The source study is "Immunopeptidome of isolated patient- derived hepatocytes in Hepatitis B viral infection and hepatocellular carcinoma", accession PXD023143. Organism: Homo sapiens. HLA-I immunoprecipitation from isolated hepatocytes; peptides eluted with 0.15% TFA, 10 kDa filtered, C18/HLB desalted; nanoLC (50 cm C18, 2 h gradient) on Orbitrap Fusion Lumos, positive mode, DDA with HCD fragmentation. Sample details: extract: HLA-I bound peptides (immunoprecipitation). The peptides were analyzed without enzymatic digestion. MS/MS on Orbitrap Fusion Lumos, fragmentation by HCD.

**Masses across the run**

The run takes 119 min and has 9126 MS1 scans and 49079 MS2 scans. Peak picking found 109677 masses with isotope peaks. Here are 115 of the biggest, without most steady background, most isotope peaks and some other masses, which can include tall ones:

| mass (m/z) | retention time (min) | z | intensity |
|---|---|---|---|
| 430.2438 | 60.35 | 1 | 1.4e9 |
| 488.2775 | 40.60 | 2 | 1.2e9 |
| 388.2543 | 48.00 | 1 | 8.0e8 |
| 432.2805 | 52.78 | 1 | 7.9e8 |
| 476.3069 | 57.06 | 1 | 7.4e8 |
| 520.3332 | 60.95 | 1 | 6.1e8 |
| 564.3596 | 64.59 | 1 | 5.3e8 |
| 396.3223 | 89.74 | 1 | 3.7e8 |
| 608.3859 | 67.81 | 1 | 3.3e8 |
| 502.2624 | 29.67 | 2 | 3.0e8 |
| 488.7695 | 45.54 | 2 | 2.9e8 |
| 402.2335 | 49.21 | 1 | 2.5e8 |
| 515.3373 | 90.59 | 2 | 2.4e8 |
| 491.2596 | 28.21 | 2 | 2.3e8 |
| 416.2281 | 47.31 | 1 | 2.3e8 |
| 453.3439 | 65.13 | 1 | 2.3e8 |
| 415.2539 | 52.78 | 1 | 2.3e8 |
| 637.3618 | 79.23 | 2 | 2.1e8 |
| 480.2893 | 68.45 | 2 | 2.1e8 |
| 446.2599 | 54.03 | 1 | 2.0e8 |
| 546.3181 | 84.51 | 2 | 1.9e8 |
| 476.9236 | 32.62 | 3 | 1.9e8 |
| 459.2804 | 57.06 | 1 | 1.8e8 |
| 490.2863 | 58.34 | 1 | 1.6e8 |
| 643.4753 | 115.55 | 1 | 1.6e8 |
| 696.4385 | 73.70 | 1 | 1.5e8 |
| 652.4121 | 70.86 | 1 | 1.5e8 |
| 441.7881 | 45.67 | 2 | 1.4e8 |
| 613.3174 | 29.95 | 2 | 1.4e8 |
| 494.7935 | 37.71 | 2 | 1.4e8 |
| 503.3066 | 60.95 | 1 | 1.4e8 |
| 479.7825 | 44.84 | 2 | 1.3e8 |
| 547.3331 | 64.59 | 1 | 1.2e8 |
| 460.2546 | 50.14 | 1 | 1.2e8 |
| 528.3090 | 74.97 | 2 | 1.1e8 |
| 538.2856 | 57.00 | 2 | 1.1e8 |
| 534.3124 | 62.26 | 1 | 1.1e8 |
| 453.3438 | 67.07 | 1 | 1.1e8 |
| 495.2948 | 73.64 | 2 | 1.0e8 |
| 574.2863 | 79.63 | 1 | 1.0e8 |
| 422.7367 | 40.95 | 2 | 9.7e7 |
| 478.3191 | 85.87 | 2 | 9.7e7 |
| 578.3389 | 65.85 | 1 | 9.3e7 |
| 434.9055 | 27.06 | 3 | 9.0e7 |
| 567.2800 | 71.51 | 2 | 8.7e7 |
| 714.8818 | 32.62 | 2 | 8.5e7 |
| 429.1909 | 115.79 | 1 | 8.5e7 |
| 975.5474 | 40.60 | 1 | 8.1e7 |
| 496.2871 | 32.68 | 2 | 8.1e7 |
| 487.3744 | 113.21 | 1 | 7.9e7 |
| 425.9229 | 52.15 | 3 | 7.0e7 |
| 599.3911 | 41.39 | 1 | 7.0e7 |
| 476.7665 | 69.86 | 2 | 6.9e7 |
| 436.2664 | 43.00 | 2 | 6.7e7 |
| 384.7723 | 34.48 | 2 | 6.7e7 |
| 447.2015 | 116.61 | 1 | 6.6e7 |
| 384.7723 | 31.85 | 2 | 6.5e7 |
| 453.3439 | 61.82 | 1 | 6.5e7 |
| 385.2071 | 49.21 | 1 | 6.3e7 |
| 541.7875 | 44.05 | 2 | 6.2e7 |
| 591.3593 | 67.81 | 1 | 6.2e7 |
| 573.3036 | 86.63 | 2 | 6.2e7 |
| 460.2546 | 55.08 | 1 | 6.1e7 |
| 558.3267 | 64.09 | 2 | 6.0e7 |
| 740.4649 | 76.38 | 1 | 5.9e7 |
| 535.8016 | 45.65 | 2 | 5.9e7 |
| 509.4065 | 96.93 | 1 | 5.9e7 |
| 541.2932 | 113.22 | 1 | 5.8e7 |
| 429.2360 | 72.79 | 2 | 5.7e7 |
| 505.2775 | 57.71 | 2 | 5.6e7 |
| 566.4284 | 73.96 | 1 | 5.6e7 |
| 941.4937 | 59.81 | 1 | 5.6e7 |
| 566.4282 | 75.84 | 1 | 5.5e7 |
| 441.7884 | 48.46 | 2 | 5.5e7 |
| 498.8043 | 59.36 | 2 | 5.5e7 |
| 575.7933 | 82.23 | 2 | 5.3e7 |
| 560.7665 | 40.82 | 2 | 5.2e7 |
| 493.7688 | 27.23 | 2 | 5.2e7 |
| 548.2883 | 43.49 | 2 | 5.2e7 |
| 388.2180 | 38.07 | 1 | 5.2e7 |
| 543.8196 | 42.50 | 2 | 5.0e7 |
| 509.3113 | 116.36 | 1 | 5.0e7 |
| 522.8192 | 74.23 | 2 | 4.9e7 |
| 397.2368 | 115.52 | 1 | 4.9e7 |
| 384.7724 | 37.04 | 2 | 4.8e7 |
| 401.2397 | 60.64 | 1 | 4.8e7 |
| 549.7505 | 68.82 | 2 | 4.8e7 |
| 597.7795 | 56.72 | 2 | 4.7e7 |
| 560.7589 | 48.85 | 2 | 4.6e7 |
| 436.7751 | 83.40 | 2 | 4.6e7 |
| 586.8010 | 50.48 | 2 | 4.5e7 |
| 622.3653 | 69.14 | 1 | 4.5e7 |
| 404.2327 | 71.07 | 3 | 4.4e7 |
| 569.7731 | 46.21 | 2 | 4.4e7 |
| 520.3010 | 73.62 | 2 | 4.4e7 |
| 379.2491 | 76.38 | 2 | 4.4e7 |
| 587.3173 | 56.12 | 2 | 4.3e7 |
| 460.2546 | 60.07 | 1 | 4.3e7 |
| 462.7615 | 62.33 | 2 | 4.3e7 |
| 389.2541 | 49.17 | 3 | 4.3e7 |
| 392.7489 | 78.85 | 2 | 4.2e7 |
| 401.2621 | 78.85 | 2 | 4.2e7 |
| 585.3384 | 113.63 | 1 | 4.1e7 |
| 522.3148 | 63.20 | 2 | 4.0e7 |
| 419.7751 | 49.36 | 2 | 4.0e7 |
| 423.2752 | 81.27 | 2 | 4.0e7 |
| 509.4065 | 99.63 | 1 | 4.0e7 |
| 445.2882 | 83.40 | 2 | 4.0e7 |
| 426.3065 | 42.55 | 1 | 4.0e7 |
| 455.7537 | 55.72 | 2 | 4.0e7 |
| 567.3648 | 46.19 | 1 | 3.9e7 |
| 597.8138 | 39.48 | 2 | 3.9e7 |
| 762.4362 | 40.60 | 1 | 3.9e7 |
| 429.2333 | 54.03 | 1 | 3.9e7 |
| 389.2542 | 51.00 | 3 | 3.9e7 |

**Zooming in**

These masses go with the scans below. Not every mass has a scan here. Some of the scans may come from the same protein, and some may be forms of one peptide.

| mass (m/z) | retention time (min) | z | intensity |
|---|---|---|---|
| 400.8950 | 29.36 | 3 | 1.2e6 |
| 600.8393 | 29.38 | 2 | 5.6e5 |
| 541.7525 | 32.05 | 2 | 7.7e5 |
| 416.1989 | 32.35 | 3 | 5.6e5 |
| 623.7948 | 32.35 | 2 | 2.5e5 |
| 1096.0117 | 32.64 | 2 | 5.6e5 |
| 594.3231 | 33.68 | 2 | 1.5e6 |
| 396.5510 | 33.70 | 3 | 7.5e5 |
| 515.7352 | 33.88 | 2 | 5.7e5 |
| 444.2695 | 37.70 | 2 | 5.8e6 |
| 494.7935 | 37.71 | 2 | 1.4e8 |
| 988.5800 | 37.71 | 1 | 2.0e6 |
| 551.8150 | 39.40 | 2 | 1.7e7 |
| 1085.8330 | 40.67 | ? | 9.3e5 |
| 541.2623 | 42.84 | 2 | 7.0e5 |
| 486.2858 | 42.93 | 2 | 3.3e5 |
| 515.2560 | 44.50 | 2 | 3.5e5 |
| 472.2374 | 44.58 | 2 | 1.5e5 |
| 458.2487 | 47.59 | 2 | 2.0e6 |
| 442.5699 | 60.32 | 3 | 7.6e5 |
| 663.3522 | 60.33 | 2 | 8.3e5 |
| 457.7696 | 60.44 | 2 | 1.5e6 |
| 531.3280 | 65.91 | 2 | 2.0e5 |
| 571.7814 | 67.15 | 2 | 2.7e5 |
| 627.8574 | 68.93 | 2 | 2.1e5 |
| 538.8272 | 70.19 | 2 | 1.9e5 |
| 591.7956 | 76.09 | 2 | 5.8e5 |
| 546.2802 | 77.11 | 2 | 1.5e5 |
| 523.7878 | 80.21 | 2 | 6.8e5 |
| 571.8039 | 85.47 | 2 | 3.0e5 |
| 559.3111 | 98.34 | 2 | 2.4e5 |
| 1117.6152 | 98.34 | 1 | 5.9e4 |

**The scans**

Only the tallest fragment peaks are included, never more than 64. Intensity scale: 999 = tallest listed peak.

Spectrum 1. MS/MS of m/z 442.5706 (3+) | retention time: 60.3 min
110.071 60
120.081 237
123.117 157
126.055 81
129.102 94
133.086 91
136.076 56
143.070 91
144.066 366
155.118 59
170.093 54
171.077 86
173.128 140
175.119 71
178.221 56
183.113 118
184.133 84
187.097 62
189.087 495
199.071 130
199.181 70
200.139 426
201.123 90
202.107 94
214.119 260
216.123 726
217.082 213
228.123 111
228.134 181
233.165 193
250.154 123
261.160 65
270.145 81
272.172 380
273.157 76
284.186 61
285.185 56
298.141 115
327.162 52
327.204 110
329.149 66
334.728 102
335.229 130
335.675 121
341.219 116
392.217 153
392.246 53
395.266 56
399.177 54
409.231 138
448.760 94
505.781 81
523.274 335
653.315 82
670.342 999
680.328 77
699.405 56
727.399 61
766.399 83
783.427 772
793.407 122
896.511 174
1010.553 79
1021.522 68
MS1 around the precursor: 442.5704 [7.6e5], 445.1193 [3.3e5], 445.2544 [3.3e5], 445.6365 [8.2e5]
Peaks accounted for: 175.119 y1, 272.172 y2, 409.231 y3, 523.274 y4, 670.342 y5, 335.675 y5(2+), 783.427 y6, 392.217 y6(2+), 896.511 y7, 448.760 y7(2+), 1010.553 y8, 505.781 y8(2+), 217.082 b2, 653.315 y5-17, 327.162 y5-17(2+), 766.399 y6-17, 199.071 b2-18, 298.141 b3-18, 189.087 a2, 173.128 int. TV-28, 183.113 int. TV-18, 200.139 int. NL-28, 201.123 int. TV, 214.119 int. VN, 228.134 int. NL, 233.165 int. LF-28, 261.160 int. LF, 327.204 int. VNL, 341.219 int. NLL, 399.177 int. FNH, 110.071 immonium H, 120.081 immonium F
Likeliest peptide: DTVNLLFNHPR (99%)
From: Protocadherin-12 (PCDH12, Q9NPG4)

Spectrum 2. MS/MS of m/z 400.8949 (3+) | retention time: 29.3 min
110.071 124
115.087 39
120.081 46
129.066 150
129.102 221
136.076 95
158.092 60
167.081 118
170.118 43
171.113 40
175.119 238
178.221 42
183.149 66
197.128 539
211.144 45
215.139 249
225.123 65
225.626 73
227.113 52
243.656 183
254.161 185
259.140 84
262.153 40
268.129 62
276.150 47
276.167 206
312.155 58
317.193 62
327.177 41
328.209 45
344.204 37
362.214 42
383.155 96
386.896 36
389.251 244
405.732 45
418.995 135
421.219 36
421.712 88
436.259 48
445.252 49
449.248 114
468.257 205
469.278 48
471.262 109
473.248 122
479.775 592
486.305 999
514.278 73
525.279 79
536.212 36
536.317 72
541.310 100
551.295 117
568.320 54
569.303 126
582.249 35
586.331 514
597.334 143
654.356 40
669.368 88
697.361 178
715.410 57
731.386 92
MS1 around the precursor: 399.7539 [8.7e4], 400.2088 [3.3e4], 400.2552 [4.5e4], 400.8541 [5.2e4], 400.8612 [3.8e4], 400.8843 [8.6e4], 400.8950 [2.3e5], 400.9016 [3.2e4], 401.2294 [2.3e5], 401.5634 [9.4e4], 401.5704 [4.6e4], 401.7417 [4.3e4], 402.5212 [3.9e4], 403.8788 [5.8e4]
Peaks accounted for: 175.119 y1, 276.167 y2, 389.251 y3, 486.305 y4, 243.656 y4(2+), 715.410 y6, 436.259 y7(2+), 479.775 y8(2+), 536.317 y9(2+), 158.092 y1-17, 259.140 y2-17, 469.278 y4-17, 597.334 y5-17, 471.262 y8-17(2+), 225.123 b2-18, 312.155 b3-18, 468.257 b4-18, 569.303 b5-18, 697.361 b6-18, 215.139 a2, 183.149 int. PL-28, 211.144 int. PL, 473.248 int. SRTQ
Likeliest peptide: EISRTQPLTR (99%)
From: Tetratricopeptide repeat protein 38 (TTC38, Q5R3I4)

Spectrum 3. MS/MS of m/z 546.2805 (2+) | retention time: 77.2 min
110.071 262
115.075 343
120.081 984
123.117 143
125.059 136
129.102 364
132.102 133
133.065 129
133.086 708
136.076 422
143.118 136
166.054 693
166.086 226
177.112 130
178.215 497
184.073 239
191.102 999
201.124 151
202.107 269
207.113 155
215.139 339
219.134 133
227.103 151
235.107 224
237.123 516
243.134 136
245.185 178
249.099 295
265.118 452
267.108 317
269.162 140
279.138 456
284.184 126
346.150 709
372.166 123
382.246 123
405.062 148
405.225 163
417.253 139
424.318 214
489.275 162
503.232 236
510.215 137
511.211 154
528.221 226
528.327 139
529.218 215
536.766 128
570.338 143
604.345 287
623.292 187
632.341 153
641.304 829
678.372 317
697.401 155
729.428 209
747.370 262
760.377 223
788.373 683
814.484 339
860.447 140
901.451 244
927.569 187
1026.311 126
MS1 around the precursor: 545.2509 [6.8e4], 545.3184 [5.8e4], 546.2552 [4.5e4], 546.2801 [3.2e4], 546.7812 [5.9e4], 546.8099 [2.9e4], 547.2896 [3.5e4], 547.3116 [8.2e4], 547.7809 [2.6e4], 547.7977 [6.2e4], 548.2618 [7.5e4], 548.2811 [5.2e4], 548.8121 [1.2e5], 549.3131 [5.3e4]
Peaks accounted for: 191.102 y2, 267.108 b2, 528.221 b4, 641.304 b5, 788.373 b6, 901.451 b7, 249.099 b2-18, 623.292 b5-18, 760.377 a6, 110.071 immonium H, 120.081 immonium F
Likeliest peptide: EHFNIFLTA (99%)
From: Sorting nexin-30 (SNX30, Q5VWJ9)

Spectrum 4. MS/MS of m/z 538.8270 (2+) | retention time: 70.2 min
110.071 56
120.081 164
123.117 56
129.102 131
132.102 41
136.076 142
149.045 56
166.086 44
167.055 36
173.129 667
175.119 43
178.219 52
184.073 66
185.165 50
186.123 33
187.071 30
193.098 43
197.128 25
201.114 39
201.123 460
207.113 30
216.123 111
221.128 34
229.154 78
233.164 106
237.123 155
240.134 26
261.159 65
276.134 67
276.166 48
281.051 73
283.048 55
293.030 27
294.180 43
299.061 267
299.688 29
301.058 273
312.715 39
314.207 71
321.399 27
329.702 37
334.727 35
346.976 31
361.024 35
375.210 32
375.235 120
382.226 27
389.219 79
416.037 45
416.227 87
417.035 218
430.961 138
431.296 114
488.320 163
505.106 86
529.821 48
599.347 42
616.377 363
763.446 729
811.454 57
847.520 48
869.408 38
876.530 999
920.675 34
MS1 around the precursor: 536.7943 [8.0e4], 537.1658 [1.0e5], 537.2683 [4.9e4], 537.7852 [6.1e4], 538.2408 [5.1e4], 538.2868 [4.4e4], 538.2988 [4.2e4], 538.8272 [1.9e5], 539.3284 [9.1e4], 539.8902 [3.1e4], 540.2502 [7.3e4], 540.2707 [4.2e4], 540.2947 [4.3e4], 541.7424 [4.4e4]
Peaks accounted for: 175.119 y1, 276.166 y2, 375.235 y3, 488.320 y4, 616.377 y5, 763.446 y6, 382.226 y6(2+), 876.530 y7, 201.123 b2, 314.207 b3, 599.347 y5-17, 299.688 y5-18(2+), 173.129 a2, 529.821 precursor-18(2+), 233.164 int. IF-28, 261.159 int. IF, 276.134 int. FQ, 389.219 int. IFQ, 120.081 immonium F
Likeliest peptide: TVIFQIVTR (99%)
From: Adhesion G-protein coupled receptor G7 (ADGRG7, Q96K78)

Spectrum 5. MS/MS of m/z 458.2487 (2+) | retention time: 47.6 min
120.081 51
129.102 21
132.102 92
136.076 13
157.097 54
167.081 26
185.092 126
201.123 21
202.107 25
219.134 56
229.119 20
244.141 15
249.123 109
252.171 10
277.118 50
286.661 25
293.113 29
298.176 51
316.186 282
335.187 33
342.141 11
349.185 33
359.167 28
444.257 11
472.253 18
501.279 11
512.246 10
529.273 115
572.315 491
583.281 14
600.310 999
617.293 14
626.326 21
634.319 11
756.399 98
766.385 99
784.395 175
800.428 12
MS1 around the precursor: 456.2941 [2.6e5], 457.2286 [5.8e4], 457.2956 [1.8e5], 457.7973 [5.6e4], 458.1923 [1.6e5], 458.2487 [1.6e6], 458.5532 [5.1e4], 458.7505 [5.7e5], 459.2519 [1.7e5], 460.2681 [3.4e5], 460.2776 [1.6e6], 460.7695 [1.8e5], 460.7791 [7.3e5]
Peaks accounted for: 132.102 y1, 219.134 y2, 316.186 y3, 244.141 b2, 359.167 b3, 472.253 b4, 529.273 b5, 600.310 b6, 349.185 b7(2+), 784.395 b8, 201.123 y2-18, 298.176 y3-18, 342.141 b3-17, 512.246 b5-17, 583.281 b6-17, 766.385 b8-18, 444.257 a4, 501.279 a5, 572.315 a6, 756.399 a8, 157.097 int. PS-28, 167.081 int. PS-18, 185.092 int. PS, 229.119 int. DL
Likeliest peptide: SRDLGAPSL (99%)
From: Macrophage-expressed gene 1 protein (MPEG1, Q2M385)

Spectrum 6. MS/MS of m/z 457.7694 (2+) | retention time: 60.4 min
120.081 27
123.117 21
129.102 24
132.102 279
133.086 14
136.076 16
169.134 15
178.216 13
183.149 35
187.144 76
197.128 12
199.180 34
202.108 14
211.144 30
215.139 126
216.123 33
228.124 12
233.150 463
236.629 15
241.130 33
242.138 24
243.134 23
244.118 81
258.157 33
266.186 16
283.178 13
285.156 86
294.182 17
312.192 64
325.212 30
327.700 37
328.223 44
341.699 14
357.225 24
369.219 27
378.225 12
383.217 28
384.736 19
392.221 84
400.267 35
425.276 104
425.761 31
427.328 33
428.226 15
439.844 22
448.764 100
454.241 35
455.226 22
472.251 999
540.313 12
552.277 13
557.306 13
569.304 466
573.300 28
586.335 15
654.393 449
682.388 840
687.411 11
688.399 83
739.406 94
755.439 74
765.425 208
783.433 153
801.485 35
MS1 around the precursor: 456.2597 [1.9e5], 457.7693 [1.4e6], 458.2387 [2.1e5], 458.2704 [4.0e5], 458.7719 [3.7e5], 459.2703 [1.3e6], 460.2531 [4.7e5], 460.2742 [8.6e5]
Peaks accounted for: 132.102 y1, 233.150 y2, 258.157 b2, 357.225 b3, 472.251 b4, 236.629 b4(2+), 569.304 b5, 285.156 b5(2+), 682.388 b6, 341.699 b6(2+), 783.433 b7, 392.221 b7(2+), 215.139 y2-18, 328.223 y3-18, 425.276 y4-18, 241.130 b2-17, 454.241 b4-18, 455.226 b4-17, 552.277 b5-17, 765.425 b7-18, 383.217 b7-18(2+), 654.393 a6, 755.439 a7, 448.764 precursor-18(2+), 183.149 int. PL-28, 211.144 int. PL, 294.182 int. PLT-18, 312.192 int. PLT
Likeliest peptide: TRVDPLTL (99%)
From: Caspase recruitment domain-containing protein 10 (CARD10, Q9BWT7)

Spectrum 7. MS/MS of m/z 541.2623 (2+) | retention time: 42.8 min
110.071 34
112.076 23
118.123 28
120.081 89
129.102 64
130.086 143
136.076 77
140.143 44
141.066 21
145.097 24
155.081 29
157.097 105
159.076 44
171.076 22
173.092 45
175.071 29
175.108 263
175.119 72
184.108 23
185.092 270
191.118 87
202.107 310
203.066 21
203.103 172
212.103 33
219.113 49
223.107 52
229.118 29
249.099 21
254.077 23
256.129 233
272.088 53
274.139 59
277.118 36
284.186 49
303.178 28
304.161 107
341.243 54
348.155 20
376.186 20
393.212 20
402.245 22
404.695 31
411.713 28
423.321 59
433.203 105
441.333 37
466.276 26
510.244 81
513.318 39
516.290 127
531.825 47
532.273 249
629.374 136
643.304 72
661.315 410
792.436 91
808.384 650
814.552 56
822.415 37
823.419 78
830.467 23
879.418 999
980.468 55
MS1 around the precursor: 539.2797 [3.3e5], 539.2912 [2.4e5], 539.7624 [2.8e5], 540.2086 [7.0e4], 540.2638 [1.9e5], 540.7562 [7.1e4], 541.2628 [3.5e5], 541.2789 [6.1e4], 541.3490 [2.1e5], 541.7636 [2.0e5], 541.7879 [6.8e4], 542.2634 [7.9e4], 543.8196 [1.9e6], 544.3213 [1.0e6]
Peaks accounted for: 175.119 y1, 304.161 y2, 433.203 y3, 532.273 y4, 661.315 y5, 808.384 y6, 404.695 y6(2+), 879.418 y7, 980.468 y8, 203.103 b2, 274.139 b3, 643.304 y5-18, 185.092 b2-18, 256.129 b3-18, 175.108 a2, 145.097 int. TA-28, 155.081 int. TA-18, 173.092 int. TA, 191.118 int. AF-28, 219.113 int. AF, 229.118 int. EV, 277.118 int. FE, 348.155 int. AFE, 376.186 int. FEV, 120.081 immonium F
Likeliest peptide: TTAFEVEER (99%)
From: Src kinase-associated phosphoprotein 1 (SKAP1, Q86WV1)

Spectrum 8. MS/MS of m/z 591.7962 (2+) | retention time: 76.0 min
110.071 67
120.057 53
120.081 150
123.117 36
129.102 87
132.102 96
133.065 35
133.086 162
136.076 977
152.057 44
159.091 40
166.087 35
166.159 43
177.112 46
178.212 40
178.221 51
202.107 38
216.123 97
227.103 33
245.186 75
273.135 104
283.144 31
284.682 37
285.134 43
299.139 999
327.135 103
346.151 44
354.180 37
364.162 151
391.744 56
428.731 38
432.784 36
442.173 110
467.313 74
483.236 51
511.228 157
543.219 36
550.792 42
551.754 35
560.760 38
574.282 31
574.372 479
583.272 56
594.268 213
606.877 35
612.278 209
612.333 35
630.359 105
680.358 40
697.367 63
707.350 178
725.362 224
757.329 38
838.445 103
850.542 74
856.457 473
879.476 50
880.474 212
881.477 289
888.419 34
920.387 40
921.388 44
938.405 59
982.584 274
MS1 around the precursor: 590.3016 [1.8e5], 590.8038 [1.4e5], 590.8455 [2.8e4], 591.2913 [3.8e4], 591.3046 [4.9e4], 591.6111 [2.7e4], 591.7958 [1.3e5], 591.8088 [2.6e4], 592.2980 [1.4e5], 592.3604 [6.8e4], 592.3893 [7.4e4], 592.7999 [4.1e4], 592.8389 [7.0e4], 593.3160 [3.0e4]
Peaks accounted for: 132.102 y1, 245.186 y2, 630.359 y5, 856.457 y7, 428.731 y7(2+), 327.135 b2, 938.405 b7, 838.445 y7-18, 920.387 b7-18, 299.139 a2, 227.103 int. PE, 285.134 int. HF, 346.151 int. PEH-18, 364.162 int. PEH, 511.228 int. PEHF, 612.278 int. PEHFT, 725.362 int. PEHFTL, 110.071 immonium H, 120.081 immonium F, 136.076 immonium Y, 921.388 b7-18 isotope
Likeliest peptide: YYPEHFTLL (95%)
From: Caspase recruitment domain-containing protein 10 (CARD10, Q9BWT7)

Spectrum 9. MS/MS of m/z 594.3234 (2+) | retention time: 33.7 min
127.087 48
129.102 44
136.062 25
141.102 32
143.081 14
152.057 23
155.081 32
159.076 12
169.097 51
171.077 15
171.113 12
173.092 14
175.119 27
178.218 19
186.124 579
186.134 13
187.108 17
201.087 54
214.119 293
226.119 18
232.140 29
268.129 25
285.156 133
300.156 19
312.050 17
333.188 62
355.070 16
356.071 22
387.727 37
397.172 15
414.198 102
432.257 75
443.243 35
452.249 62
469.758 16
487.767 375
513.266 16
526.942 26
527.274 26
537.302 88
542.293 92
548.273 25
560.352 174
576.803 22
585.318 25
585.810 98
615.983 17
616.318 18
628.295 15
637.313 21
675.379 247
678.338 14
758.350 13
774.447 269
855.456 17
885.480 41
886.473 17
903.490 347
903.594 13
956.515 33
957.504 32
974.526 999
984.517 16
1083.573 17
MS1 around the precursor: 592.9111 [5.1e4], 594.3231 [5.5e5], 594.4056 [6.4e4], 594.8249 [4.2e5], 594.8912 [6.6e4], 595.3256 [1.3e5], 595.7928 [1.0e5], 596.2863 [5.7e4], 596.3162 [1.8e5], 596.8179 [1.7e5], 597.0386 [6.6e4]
Peaks accounted for: 175.119 y1, 232.140 y2, 333.188 y3, 432.257 y4, 560.352 y5, 675.379 y6, 774.447 y7, 387.727 y7(2+), 903.490 y8, 452.249 y8(2+), 974.526 y9, 487.767 y9(2+), 537.302 y10(2+), 214.119 b2, 285.156 b3, 414.198 b4, 513.266 b5, 628.295 b6, 855.456 b8, 885.480 y8-18, 443.243 y8-18(2+), 957.504 y9-17, 268.129 b3-17, 397.172 b4-17, 186.124 a2, 585.318 precursor-18(2+), 585.810 precursor-17(2+), 159.076 int. TG, 171.113 int. VA, 173.092 int. AE-28, 201.087 int. AE, 300.156 int. VAE
Likeliest peptide: NVAEVDKVTGR (99%)
From: Small ribosomal subunit protein eS21 (RPS21, P63220)

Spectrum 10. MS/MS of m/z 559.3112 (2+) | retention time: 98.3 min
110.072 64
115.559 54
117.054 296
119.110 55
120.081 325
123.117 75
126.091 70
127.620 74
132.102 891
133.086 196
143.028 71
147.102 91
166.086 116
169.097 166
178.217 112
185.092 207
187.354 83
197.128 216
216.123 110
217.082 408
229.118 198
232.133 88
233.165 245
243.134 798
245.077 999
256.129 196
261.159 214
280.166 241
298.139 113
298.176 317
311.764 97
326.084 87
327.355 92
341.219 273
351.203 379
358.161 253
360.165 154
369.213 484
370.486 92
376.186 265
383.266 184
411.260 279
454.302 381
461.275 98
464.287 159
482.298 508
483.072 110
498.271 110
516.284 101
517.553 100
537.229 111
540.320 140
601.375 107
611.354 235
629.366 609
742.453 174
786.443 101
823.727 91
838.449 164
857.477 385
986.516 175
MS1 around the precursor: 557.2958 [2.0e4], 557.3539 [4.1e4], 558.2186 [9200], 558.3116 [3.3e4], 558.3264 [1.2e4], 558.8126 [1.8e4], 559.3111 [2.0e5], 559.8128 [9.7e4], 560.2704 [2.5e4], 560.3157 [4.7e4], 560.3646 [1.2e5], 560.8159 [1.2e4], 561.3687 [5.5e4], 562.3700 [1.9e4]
Peaks accounted for: 132.102 y1, 169.097 b2, 256.129 b3, 369.213 b4, 482.298 b5, 629.366 b6, 742.453 b7, 857.477 b8, 986.516 b9, 243.134 y2-18, 358.161 y3-18, 351.203 b4-18, 464.287 b5-18, 611.354 b6-18, 341.219 a4, 454.302 a5, 601.375 a6, 185.092 int. PS, 217.082 int. DE-28, 229.118 int. ID, 233.165 int. IF-28, 245.077 int. DE, 261.159 int. IF, 280.166 int. PSI-18, 298.176 int. PSI, 376.186 int. FID, 411.260 int. PSII, 461.275 int. SIIF, 120.081 immonium F
Likeliest peptide: APSIIFIDEL (99%)
From: 26S proteasome regulatory subunit 6A (PSMC3, P17980)

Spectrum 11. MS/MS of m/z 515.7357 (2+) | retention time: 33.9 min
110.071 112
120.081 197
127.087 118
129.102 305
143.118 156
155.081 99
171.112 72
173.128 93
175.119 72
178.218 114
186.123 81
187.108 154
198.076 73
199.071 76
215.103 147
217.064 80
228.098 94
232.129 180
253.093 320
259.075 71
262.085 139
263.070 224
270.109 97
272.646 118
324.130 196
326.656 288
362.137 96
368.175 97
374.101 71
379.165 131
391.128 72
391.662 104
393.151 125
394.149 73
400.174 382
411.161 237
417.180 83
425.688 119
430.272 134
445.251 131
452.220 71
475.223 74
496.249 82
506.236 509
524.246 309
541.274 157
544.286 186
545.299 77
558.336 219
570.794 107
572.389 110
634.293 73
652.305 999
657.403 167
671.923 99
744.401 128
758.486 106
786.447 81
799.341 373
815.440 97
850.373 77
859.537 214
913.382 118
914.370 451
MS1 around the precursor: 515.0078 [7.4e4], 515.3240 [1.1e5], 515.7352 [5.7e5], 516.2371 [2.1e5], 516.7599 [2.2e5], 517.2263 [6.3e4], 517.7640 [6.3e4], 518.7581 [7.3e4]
Peaks accounted for: 232.129 y2, 379.165 y3, 253.093 b2, 324.130 b3, 411.161 b4, 524.246 b5, 652.305 b6, 326.656 b6(2+), 799.341 b7, 400.174 b7(2+), 913.382 b8, 215.103 y2-17, 362.137 y3-17, 393.151 b4-18, 506.236 b5-18, 634.293 b6-18, 391.662 b7-17(2+), 496.249 a5, 262.085 int. M(ox)N, 110.071 immonium H
Likeliest peptide: DHASIQM(ox)NV (99%)
From: Small ribosomal subunit protein eS21 (RPS21, P63220)
Likely interfering peptide: SSAEVIAQAR (2+, m/z 516.28): 175.119 y1, 445.251 y4, 558.336 y5, 657.403 y6, 786.447 y7

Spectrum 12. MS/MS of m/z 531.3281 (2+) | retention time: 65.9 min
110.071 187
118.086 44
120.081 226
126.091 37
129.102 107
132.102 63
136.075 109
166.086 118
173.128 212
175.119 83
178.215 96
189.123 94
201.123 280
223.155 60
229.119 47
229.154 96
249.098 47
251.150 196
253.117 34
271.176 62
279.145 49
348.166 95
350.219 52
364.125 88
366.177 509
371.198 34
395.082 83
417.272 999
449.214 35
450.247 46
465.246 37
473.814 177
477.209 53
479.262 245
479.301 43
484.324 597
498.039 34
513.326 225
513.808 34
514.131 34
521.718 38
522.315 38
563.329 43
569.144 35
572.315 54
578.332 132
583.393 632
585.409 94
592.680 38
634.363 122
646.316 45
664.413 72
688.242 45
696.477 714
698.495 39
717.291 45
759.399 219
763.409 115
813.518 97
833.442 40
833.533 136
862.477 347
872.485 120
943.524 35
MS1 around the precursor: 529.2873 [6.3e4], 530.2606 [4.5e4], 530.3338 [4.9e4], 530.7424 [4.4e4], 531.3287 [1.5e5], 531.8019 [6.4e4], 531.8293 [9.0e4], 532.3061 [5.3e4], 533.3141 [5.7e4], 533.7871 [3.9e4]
Peaks accounted for: 175.119 y1, 484.324 y4, 583.393 y5, 696.477 y6, 833.533 y7, 417.272 y7(2+), 473.814 y8(2+), 229.119 b2, 366.177 b3, 479.262 b4, 578.332 b5, 271.176 y2-17, 348.166 b3-18, 201.123 a2, 223.155 int. IH-28, 251.150 int. IH, 350.219 int. HLV, 110.071 immonium H
Likeliest peptide: DIHLVPVLR (99%)
From: Protocadherin-12 (PCDH12, Q9NPG4)

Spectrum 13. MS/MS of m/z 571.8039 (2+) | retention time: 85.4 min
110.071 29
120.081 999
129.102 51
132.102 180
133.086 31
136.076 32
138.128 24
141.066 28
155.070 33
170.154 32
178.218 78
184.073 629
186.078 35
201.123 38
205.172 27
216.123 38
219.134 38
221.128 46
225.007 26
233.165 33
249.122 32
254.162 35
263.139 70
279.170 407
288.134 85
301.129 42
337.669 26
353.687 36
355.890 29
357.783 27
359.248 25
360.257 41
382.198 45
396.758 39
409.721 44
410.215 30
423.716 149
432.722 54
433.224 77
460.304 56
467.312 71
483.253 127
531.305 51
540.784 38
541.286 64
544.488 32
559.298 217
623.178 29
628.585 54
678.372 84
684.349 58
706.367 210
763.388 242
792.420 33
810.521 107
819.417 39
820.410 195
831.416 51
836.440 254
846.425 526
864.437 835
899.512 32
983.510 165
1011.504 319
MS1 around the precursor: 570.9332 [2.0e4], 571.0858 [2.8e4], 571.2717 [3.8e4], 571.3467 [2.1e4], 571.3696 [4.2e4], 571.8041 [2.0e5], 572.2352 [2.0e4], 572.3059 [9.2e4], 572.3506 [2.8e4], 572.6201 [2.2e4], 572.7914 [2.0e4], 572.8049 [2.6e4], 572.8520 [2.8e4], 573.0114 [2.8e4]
Peaks accounted for: 132.102 y1, 279.170 y2, 254.162 b2, 559.298 b5, 706.367 b6, 353.687 b6(2+), 763.388 b7, 382.198 b7(2+), 864.437 b8, 432.722 b8(2+), 1011.504 b9, 541.286 b5-18, 846.425 b8-18, 423.716 b8-18(2+), 531.305 a5, 678.372 a6, 836.440 a8, 983.510 a9, 221.128 int. TF-28, 249.122 int. TF, 120.081 immonium F
Likeliest peptide: RPSFAFGTFL (99%)
From: Spatacsin (SPG11, Q96JI7)

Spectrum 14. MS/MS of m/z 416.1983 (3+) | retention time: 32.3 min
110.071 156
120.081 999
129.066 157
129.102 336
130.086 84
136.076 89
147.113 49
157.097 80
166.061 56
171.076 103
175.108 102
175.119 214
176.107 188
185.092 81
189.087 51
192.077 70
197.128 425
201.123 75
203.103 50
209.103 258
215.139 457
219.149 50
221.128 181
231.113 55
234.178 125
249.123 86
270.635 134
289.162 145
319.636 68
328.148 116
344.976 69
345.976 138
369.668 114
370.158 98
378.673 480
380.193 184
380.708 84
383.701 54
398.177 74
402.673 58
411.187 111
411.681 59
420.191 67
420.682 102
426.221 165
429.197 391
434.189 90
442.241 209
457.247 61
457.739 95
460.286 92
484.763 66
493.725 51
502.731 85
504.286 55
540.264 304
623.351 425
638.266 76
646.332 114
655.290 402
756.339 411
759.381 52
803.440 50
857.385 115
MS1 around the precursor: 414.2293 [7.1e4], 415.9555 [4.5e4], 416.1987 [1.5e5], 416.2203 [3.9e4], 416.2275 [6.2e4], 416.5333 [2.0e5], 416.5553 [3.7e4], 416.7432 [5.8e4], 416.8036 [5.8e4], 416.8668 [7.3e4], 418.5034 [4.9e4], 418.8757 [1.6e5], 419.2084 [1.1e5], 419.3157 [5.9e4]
Peaks accounted for: 175.119 y1, 289.162 y2, 426.221 y3, 540.264 y4, 270.635 y4(2+), 655.290 y5, 328.148 y5(2+), 756.339 y6, 378.673 y6(2+), 857.385 y7, 429.197 y7(2+), 502.731 y8(2+), 638.266 y5-17, 319.636 y5-17(2+), 369.668 y6-18(2+), 370.158 y6-17(2+), 420.191 y7-18(2+), 420.682 y7-17(2+), 493.725 y8-18(2+), 215.139 a2, 175.108 int. TT-28, 185.092 int. TT-18, 203.103 int. TT, 221.128 int. FT-28, 231.113 int. FT-18, 249.123 int. FT, 110.071 immonium H, 120.081 immonium F
Likeliest peptide: EIFTTDNHNR (99%)
From: C3a anaphylatoxin chemotactic receptor (C3AR1, Q16581)

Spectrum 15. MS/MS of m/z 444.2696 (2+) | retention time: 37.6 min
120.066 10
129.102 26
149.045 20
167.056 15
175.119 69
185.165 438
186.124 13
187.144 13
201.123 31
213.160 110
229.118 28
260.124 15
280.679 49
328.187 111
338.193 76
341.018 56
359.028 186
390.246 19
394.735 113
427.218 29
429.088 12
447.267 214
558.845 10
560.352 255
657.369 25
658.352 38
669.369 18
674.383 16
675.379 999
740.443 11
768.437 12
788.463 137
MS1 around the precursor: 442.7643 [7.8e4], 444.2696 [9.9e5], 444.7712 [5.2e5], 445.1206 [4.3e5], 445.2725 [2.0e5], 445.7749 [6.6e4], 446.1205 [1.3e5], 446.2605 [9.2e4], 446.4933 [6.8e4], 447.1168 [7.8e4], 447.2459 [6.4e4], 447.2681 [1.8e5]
Peaks accounted for: 175.119 y1, 390.246 y3, 447.267 y4, 560.352 y5, 280.679 y5(2+), 675.379 y6, 338.193 y6(2+), 788.463 y7, 394.735 y7(2+), 213.160 b2, 328.187 b3, 657.369 y6-18, 658.352 y6-17, 185.165 a2, 201.123 int. ID-28, 229.118 int. ID
Likeliest peptide: VIDLGSKR (99%)
From: Fibrinogen-like protein 1 (FGL1, Q08830)

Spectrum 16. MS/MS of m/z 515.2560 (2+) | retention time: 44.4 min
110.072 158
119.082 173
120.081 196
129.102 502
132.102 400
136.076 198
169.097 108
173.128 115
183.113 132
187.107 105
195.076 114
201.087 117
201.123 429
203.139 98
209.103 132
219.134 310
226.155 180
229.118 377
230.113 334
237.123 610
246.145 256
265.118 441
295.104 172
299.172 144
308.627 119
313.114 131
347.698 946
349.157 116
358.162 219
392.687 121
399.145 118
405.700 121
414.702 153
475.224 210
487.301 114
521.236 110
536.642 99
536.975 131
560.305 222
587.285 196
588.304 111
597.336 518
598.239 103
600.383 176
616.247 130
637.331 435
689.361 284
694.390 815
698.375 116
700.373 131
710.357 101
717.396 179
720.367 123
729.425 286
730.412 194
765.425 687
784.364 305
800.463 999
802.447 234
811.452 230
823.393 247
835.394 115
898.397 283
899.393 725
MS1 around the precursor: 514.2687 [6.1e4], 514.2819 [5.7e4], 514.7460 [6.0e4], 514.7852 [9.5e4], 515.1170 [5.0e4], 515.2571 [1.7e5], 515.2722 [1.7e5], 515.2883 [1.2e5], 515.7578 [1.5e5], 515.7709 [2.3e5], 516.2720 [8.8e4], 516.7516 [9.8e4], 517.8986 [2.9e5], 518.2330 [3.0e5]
Peaks accounted for: 132.102 y1, 246.145 y2, 717.396 y6, 313.114 b3, 637.331 b6, 784.364 b7, 392.687 b7(2+), 229.118 y2-17, 475.224 y4-17, 700.373 y6-17, 295.104 b3-18, 521.236 b5-17, 720.367 b7-64
Likeliest peptide: (pyro)-QSNPKVM(ox)NL (98%)
From: Putative protein FAM10A5 (ST13P5, Q8NFI4) (or a close relative)

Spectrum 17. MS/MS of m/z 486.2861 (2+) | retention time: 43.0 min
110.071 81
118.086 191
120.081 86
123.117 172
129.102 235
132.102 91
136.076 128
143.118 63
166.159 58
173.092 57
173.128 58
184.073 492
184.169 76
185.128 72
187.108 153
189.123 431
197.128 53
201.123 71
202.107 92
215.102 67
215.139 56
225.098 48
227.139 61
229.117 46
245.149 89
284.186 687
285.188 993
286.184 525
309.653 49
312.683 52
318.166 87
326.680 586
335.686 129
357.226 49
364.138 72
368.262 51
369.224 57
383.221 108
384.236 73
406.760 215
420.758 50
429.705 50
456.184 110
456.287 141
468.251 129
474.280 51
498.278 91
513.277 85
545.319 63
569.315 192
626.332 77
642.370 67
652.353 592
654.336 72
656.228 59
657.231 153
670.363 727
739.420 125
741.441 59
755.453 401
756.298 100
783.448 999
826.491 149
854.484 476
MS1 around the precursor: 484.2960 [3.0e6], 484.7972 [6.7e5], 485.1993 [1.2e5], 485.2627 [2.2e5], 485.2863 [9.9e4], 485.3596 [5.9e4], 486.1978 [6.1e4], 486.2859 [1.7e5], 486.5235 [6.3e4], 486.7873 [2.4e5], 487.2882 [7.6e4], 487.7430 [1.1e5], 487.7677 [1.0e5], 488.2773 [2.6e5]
Peaks accounted for: 118.086 y1, 189.123 y2, 384.236 b3, 498.278 b4, 569.315 b5, 670.363 b6, 335.686 b6(2+), 783.448 b7, 854.484 b8, 652.353 b6-18, 326.680 b6-18(2+), 383.221 b7-18(2+), 642.370 a6, 755.453 a7, 826.491 a8, 173.092 int. AT, 185.128 int. LA, 197.128 int. TL-18, 215.139 int. TL
Likeliest peptide: RVQNATLAV (99%)
From: Stomatin (STOM, P27105)

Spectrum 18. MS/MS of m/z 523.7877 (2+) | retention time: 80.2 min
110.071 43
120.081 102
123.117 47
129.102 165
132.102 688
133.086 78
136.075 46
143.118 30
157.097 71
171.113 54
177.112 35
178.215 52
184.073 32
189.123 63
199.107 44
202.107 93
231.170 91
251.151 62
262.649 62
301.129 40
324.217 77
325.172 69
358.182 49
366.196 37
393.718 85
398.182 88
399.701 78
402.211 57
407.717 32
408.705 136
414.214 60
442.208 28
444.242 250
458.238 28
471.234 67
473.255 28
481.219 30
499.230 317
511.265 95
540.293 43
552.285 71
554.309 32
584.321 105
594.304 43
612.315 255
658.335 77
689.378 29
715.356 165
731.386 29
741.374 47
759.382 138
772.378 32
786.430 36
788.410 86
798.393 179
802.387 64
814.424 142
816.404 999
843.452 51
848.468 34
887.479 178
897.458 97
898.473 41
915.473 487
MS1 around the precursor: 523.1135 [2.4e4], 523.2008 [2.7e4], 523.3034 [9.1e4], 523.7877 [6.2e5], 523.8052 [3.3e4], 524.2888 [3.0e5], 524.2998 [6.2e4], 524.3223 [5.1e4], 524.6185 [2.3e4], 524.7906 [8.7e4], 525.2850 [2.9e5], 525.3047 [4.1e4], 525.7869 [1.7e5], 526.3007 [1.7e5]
Peaks accounted for: 132.102 y1, 231.170 y2, 848.468 y7, 199.107 b2, 499.230 b4, 612.315 b5, 759.382 b6, 816.404 b7, 408.705 b7(2+), 915.473 b8, 458.238 b8(2+), 481.219 b4-18, 594.304 b5-18, 741.374 b6-18, 798.393 b7-18, 399.701 b7-18(2+), 897.458 b8-18, 171.113 a2, 471.234 a4, 584.321 a5, 731.386 a6, 788.410 a7, 887.479 a8, 129.102 int. GV-28, 157.097 int. GV, 251.151 int. HI, 301.129 int. YH, 398.182 int. PYH, 414.214 int. YHI, 511.265 int. PYHI, 658.335 int. PYHIF, 715.356 int. PYHIFG, 110.071 immonium H, 120.081 immonium F, 136.075 immonium Y
Likeliest peptide: TPYHIFGVL (99%)
From: C3a anaphylatoxin chemotactic receptor (C3AR1, Q16581)

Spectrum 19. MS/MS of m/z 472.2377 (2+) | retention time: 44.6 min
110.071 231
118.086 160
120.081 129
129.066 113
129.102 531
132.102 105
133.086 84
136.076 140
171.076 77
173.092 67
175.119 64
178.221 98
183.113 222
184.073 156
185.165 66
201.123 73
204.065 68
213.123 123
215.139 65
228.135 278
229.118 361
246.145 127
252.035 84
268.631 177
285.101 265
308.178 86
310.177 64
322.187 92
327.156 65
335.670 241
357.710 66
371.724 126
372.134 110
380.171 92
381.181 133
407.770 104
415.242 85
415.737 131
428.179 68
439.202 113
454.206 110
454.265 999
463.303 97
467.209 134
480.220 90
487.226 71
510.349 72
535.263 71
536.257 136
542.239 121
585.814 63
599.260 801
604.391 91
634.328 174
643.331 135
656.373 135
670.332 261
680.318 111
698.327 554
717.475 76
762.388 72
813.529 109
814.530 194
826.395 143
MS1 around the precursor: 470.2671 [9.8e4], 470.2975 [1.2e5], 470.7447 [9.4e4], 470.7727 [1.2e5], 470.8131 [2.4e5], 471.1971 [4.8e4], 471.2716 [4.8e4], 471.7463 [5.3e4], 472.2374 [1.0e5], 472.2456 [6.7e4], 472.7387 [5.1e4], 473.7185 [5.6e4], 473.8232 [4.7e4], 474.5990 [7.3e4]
Peaks accounted for: 118.086 y1, 246.145 y2, 285.101 b2, 372.134 b3, 542.239 b5, 599.260 b6, 698.327 b7, 826.395 b8, 228.135 y2-18, 229.118 y2-17, 467.209 b4-18, 535.263 b6-64, 634.328 b7-64, 680.318 b7-18, 762.388 b8-64, 670.332 a7, 110.071 immonium H
Likeliest peptide: M(ox)HSIGGVQV (99%)
From: Lipopolysaccharide-responsive and beige-like anchor protein (LRBA, P50851)

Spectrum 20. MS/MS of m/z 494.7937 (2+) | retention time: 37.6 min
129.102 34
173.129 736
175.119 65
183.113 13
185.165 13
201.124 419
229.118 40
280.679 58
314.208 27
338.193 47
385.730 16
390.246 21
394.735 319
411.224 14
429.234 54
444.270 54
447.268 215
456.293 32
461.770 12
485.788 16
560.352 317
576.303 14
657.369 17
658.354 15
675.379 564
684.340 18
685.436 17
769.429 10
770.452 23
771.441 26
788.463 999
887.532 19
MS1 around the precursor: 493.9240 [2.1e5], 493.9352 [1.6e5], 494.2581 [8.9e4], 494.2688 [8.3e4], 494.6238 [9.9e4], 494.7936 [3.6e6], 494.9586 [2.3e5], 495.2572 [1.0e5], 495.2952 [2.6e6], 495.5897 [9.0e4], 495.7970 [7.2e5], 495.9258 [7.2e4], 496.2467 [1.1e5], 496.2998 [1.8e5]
Against scan 15, the neutral mass is about 101.05 Da heavier. Shared peaks include scan 15's y3, y4, y5, y5(2+), y6, y6(2+), y7 and y7(2+). Moved by the same mass: that scan's b2 to 314.208 (b3 here), b3 to 429.234 (b4 here).
Peaks accounted for: 175.119 y1, 390.246 y3, 447.268 y4, 560.352 y5, 280.679 y5(2+), 675.379 y6, 338.193 y6(2+), 788.463 y7, 394.735 y7(2+), 887.532 y8, 444.270 y8(2+), 201.124 b2, 314.208 b3, 429.234 b4, 657.369 y6-18, 658.354 y6-17, 770.452 y7-18, 771.441 y7-17, 385.730 y7-18(2+), 183.113 b2-18, 411.224 b4-18, 173.129 a2, 485.788 precursor-18(2+), 229.118 int. ID
Likeliest peptide: TVIDLGSKR (99%)
From: Fibrinogen-like protein 1 (FGL1, Q08830)

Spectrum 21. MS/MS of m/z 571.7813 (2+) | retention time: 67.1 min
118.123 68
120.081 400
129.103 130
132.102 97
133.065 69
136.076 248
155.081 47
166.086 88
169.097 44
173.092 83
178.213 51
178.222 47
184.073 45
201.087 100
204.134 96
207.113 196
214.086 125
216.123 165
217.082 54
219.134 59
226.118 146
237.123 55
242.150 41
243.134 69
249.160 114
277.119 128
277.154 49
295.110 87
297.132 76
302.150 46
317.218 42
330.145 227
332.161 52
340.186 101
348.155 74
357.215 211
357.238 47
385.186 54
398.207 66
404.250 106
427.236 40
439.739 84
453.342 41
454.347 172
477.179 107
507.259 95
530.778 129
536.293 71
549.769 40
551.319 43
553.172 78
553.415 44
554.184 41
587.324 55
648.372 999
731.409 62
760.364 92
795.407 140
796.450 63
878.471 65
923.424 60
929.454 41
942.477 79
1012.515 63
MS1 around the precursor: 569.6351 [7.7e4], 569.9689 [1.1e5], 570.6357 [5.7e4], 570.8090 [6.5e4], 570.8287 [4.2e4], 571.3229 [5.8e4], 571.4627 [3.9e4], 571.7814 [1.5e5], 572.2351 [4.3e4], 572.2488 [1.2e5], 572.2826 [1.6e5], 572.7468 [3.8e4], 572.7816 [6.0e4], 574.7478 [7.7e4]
Peaks accounted for: 204.134 y2, 317.218 y3, 404.250 y4, 551.319 y5, 648.372 y6, 795.407 y7, 398.207 y7(2+), 942.477 y8, 507.259 y9(2+), 201.087 b2, 348.155 b3, 129.103 y1-18, 731.409 y7-64, 878.471 y8-64, 330.145 b3-18, 477.179 b4-18, 173.092 a2, 332.161 int. PFS, 120.081 immonium F
Likeliest peptide: EAFM(ox)PFSIGK (99%)
From: Cytochrome P450 2J2 (CYP2J2, P51589)

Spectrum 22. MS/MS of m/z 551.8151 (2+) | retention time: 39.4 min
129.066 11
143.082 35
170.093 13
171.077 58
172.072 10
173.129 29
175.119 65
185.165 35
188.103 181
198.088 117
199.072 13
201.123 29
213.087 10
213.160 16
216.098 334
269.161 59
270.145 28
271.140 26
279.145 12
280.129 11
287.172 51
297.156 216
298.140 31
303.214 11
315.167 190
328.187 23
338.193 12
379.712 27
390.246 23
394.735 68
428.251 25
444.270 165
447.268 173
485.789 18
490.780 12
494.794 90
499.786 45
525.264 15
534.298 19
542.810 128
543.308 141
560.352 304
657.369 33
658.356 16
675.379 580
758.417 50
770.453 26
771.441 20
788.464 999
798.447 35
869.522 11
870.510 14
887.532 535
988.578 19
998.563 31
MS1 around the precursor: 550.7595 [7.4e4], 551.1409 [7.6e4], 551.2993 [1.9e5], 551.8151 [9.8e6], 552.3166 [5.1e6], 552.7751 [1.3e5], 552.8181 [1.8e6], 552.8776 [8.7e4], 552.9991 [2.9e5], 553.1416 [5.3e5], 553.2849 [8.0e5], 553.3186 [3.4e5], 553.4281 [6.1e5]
Relative to scan 20, the neutral mass is about 114.04 Da heavier. The peaks in common include scan 20's y4, y5, y6, y6(2+), y7, y7(2+), y8 and y8(2+). Shifted by that mass: that scan's b2 to 315.167 (b3 here), b3 to 428.251 (b4 here).
Peaks accounted for: 175.119 y1, 303.214 y2, 390.246 y3, 447.268 y4, 560.352 y5, 675.379 y6, 338.193 y6(2+), 788.464 y7, 394.735 y7(2+), 887.532 y8, 444.270 y8(2+), 988.578 y9, 494.794 y9(2+), 216.098 b2, 315.167 b3, 428.251 b4, 657.369 y6-18, 658.356 y6-17, 770.453 y7-18, 771.441 y7-17, 869.522 y8-18, 870.510 y8-17, 485.789 y9-18(2+), 198.088 b2-18, 199.072 b2-17, 297.156 b3-18, 298.140 b3-17, 525.264 b5-18, 188.103 a2, 287.172 a3, 542.810 precursor-18(2+), 173.129 int. TV-28, 185.165 int. VI-28, 201.123 int. TV, 213.160 int. VI, 328.187 int. VID, 543.308 precursor-18(2+) isotope
Likeliest peptide: NTVIDLGSKR (99%)
From: Fibrinogen-like protein 1 (FGL1, Q08830)

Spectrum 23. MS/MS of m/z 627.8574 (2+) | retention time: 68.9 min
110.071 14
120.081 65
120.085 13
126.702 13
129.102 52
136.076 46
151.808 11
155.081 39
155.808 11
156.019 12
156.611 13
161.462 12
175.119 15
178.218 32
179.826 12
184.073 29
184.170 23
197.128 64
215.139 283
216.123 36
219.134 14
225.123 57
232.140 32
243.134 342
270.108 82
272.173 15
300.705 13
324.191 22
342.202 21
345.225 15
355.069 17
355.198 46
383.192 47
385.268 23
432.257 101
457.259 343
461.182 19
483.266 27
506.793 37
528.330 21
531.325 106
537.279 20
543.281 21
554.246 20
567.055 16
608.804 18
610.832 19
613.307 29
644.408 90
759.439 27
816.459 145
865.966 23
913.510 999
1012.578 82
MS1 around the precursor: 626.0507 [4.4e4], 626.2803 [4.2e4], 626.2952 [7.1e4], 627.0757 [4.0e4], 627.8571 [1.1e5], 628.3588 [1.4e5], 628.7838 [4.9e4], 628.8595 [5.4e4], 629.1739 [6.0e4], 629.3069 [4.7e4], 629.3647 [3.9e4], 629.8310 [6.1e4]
Peaks accounted for: 175.119 y1, 232.140 y2, 345.225 y3, 432.257 y4, 531.325 y5, 644.408 y6, 759.439 y7, 816.459 y8, 913.510 y9, 457.259 y9(2+), 1012.578 y10, 506.793 y10(2+), 243.134 b2, 342.202 b3, 225.123 b2-18, 324.191 b3-18, 215.139 a2, 155.081 int. PG, 197.128 int. VP, 270.108 int. PGD, 383.192 int. PGDI
Likeliest peptide: EIVPGDIVSIGR (99%)
From: Endoplasmic reticulum transmembrane helix translocase (ATP13A1, Q9HD20)

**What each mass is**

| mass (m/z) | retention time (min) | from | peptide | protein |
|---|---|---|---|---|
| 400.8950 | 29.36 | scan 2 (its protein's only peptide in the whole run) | EISRTQPLTR | TTC38 (rests on one peptide) |
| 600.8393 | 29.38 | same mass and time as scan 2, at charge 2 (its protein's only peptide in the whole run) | EISRTQPLTR | TTC38 (rests on one peptide) |
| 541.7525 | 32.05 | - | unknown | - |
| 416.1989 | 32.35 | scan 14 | EIFTTDNHNR | C3AR1 |
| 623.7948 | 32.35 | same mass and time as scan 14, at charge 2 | EIFTTDNHNR | C3AR1 |
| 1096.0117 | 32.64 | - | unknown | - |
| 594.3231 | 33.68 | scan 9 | NVAEVDKVTGR | RPS21 |
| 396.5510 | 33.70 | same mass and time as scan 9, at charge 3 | NVAEVDKVTGR | RPS21 |
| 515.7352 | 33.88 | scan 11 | DHASIQM(ox)NV | RPS21 |
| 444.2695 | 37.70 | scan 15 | VIDLGSKR | FGL1 |
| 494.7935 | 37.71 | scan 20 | TVIDLGSKR | FGL1 |
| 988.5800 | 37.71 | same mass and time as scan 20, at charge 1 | TVIDLGSKR | FGL1 |
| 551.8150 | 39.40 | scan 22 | NTVIDLGSKR | FGL1 |
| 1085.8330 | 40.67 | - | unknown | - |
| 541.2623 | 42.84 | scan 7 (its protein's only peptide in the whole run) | TTAFEVEER | SKAP1 (rests on one peptide) |
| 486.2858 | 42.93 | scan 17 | RVQNATLAV | STOM |
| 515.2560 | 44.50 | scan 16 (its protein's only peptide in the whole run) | (pyro)-QSNPKVM(ox)NL | ST13P5 (or a close relative) (rests on one peptide) |
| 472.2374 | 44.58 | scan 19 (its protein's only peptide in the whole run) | M(ox)HSIGGVQV | LRBA (rests on one peptide) |
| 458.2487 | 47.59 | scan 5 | SRDLGAPSL | MPEG1 |
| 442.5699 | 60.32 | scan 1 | DTVNLLFNHPR | PCDH12 |
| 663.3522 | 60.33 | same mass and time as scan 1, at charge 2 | DTVNLLFNHPR | PCDH12 |
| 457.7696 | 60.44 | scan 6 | TRVDPLTL | CARD10 |
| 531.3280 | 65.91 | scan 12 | DIHLVPVLR | PCDH12 |
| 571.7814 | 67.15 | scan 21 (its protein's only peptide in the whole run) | EAFM(ox)PFSIGK | CYP2J2 (rests on one peptide) |
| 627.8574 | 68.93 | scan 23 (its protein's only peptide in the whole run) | EIVPGDIVSIGR | ATP13A1 (rests on one peptide) |
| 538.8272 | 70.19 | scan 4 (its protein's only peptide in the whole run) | TVIFQIVTR | ADGRG7 (rests on one peptide) |
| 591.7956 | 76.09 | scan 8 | YYPEHFTLL | CARD10 |
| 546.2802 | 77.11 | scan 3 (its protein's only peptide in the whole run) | EHFNIFLTA | SNX30 (rests on one peptide) |
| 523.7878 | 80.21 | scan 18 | TPYHIFGVL | C3AR1 |
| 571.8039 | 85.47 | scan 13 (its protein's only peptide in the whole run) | RPSFAFGTFL | SPG11 (rests on one peptide) |
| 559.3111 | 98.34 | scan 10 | APSIIFIDEL | PSMC3 |
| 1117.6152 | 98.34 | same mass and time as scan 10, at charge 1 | APSIIFIDEL | PSMC3 |

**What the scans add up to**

- Scans 1 and 12: 2 peptides of Protocadherin-12 (PCDH12, Q9NPG4). These scans cover residues 774-782 and 844-854 of its 1184 residues.
- Scans 6 and 8: 2 peptides of Caspase recruitment domain-containing protein 10 (CARD10, Q9BWT7). These scans cover residues 103-111 and 748-755 of its 1032 residues.
- Scans 9 and 11: 2 peptides of Small ribosomal subunit protein eS21 (RPS21, P63220). These scans cover residues 28-45 of its 83 residues.
- Scans 14 and 18: 2 peptides of C3a anaphylatoxin chemotactic receptor (C3AR1, Q16581). These scans cover residues 162-171 and 391-399 of its 482 residues.
- Scans 15, 20 and 22: 3 peptides of Fibrinogen-like protein 1 (FGL1, Q08830). These scans cover residues 69-78 of its 312 residues.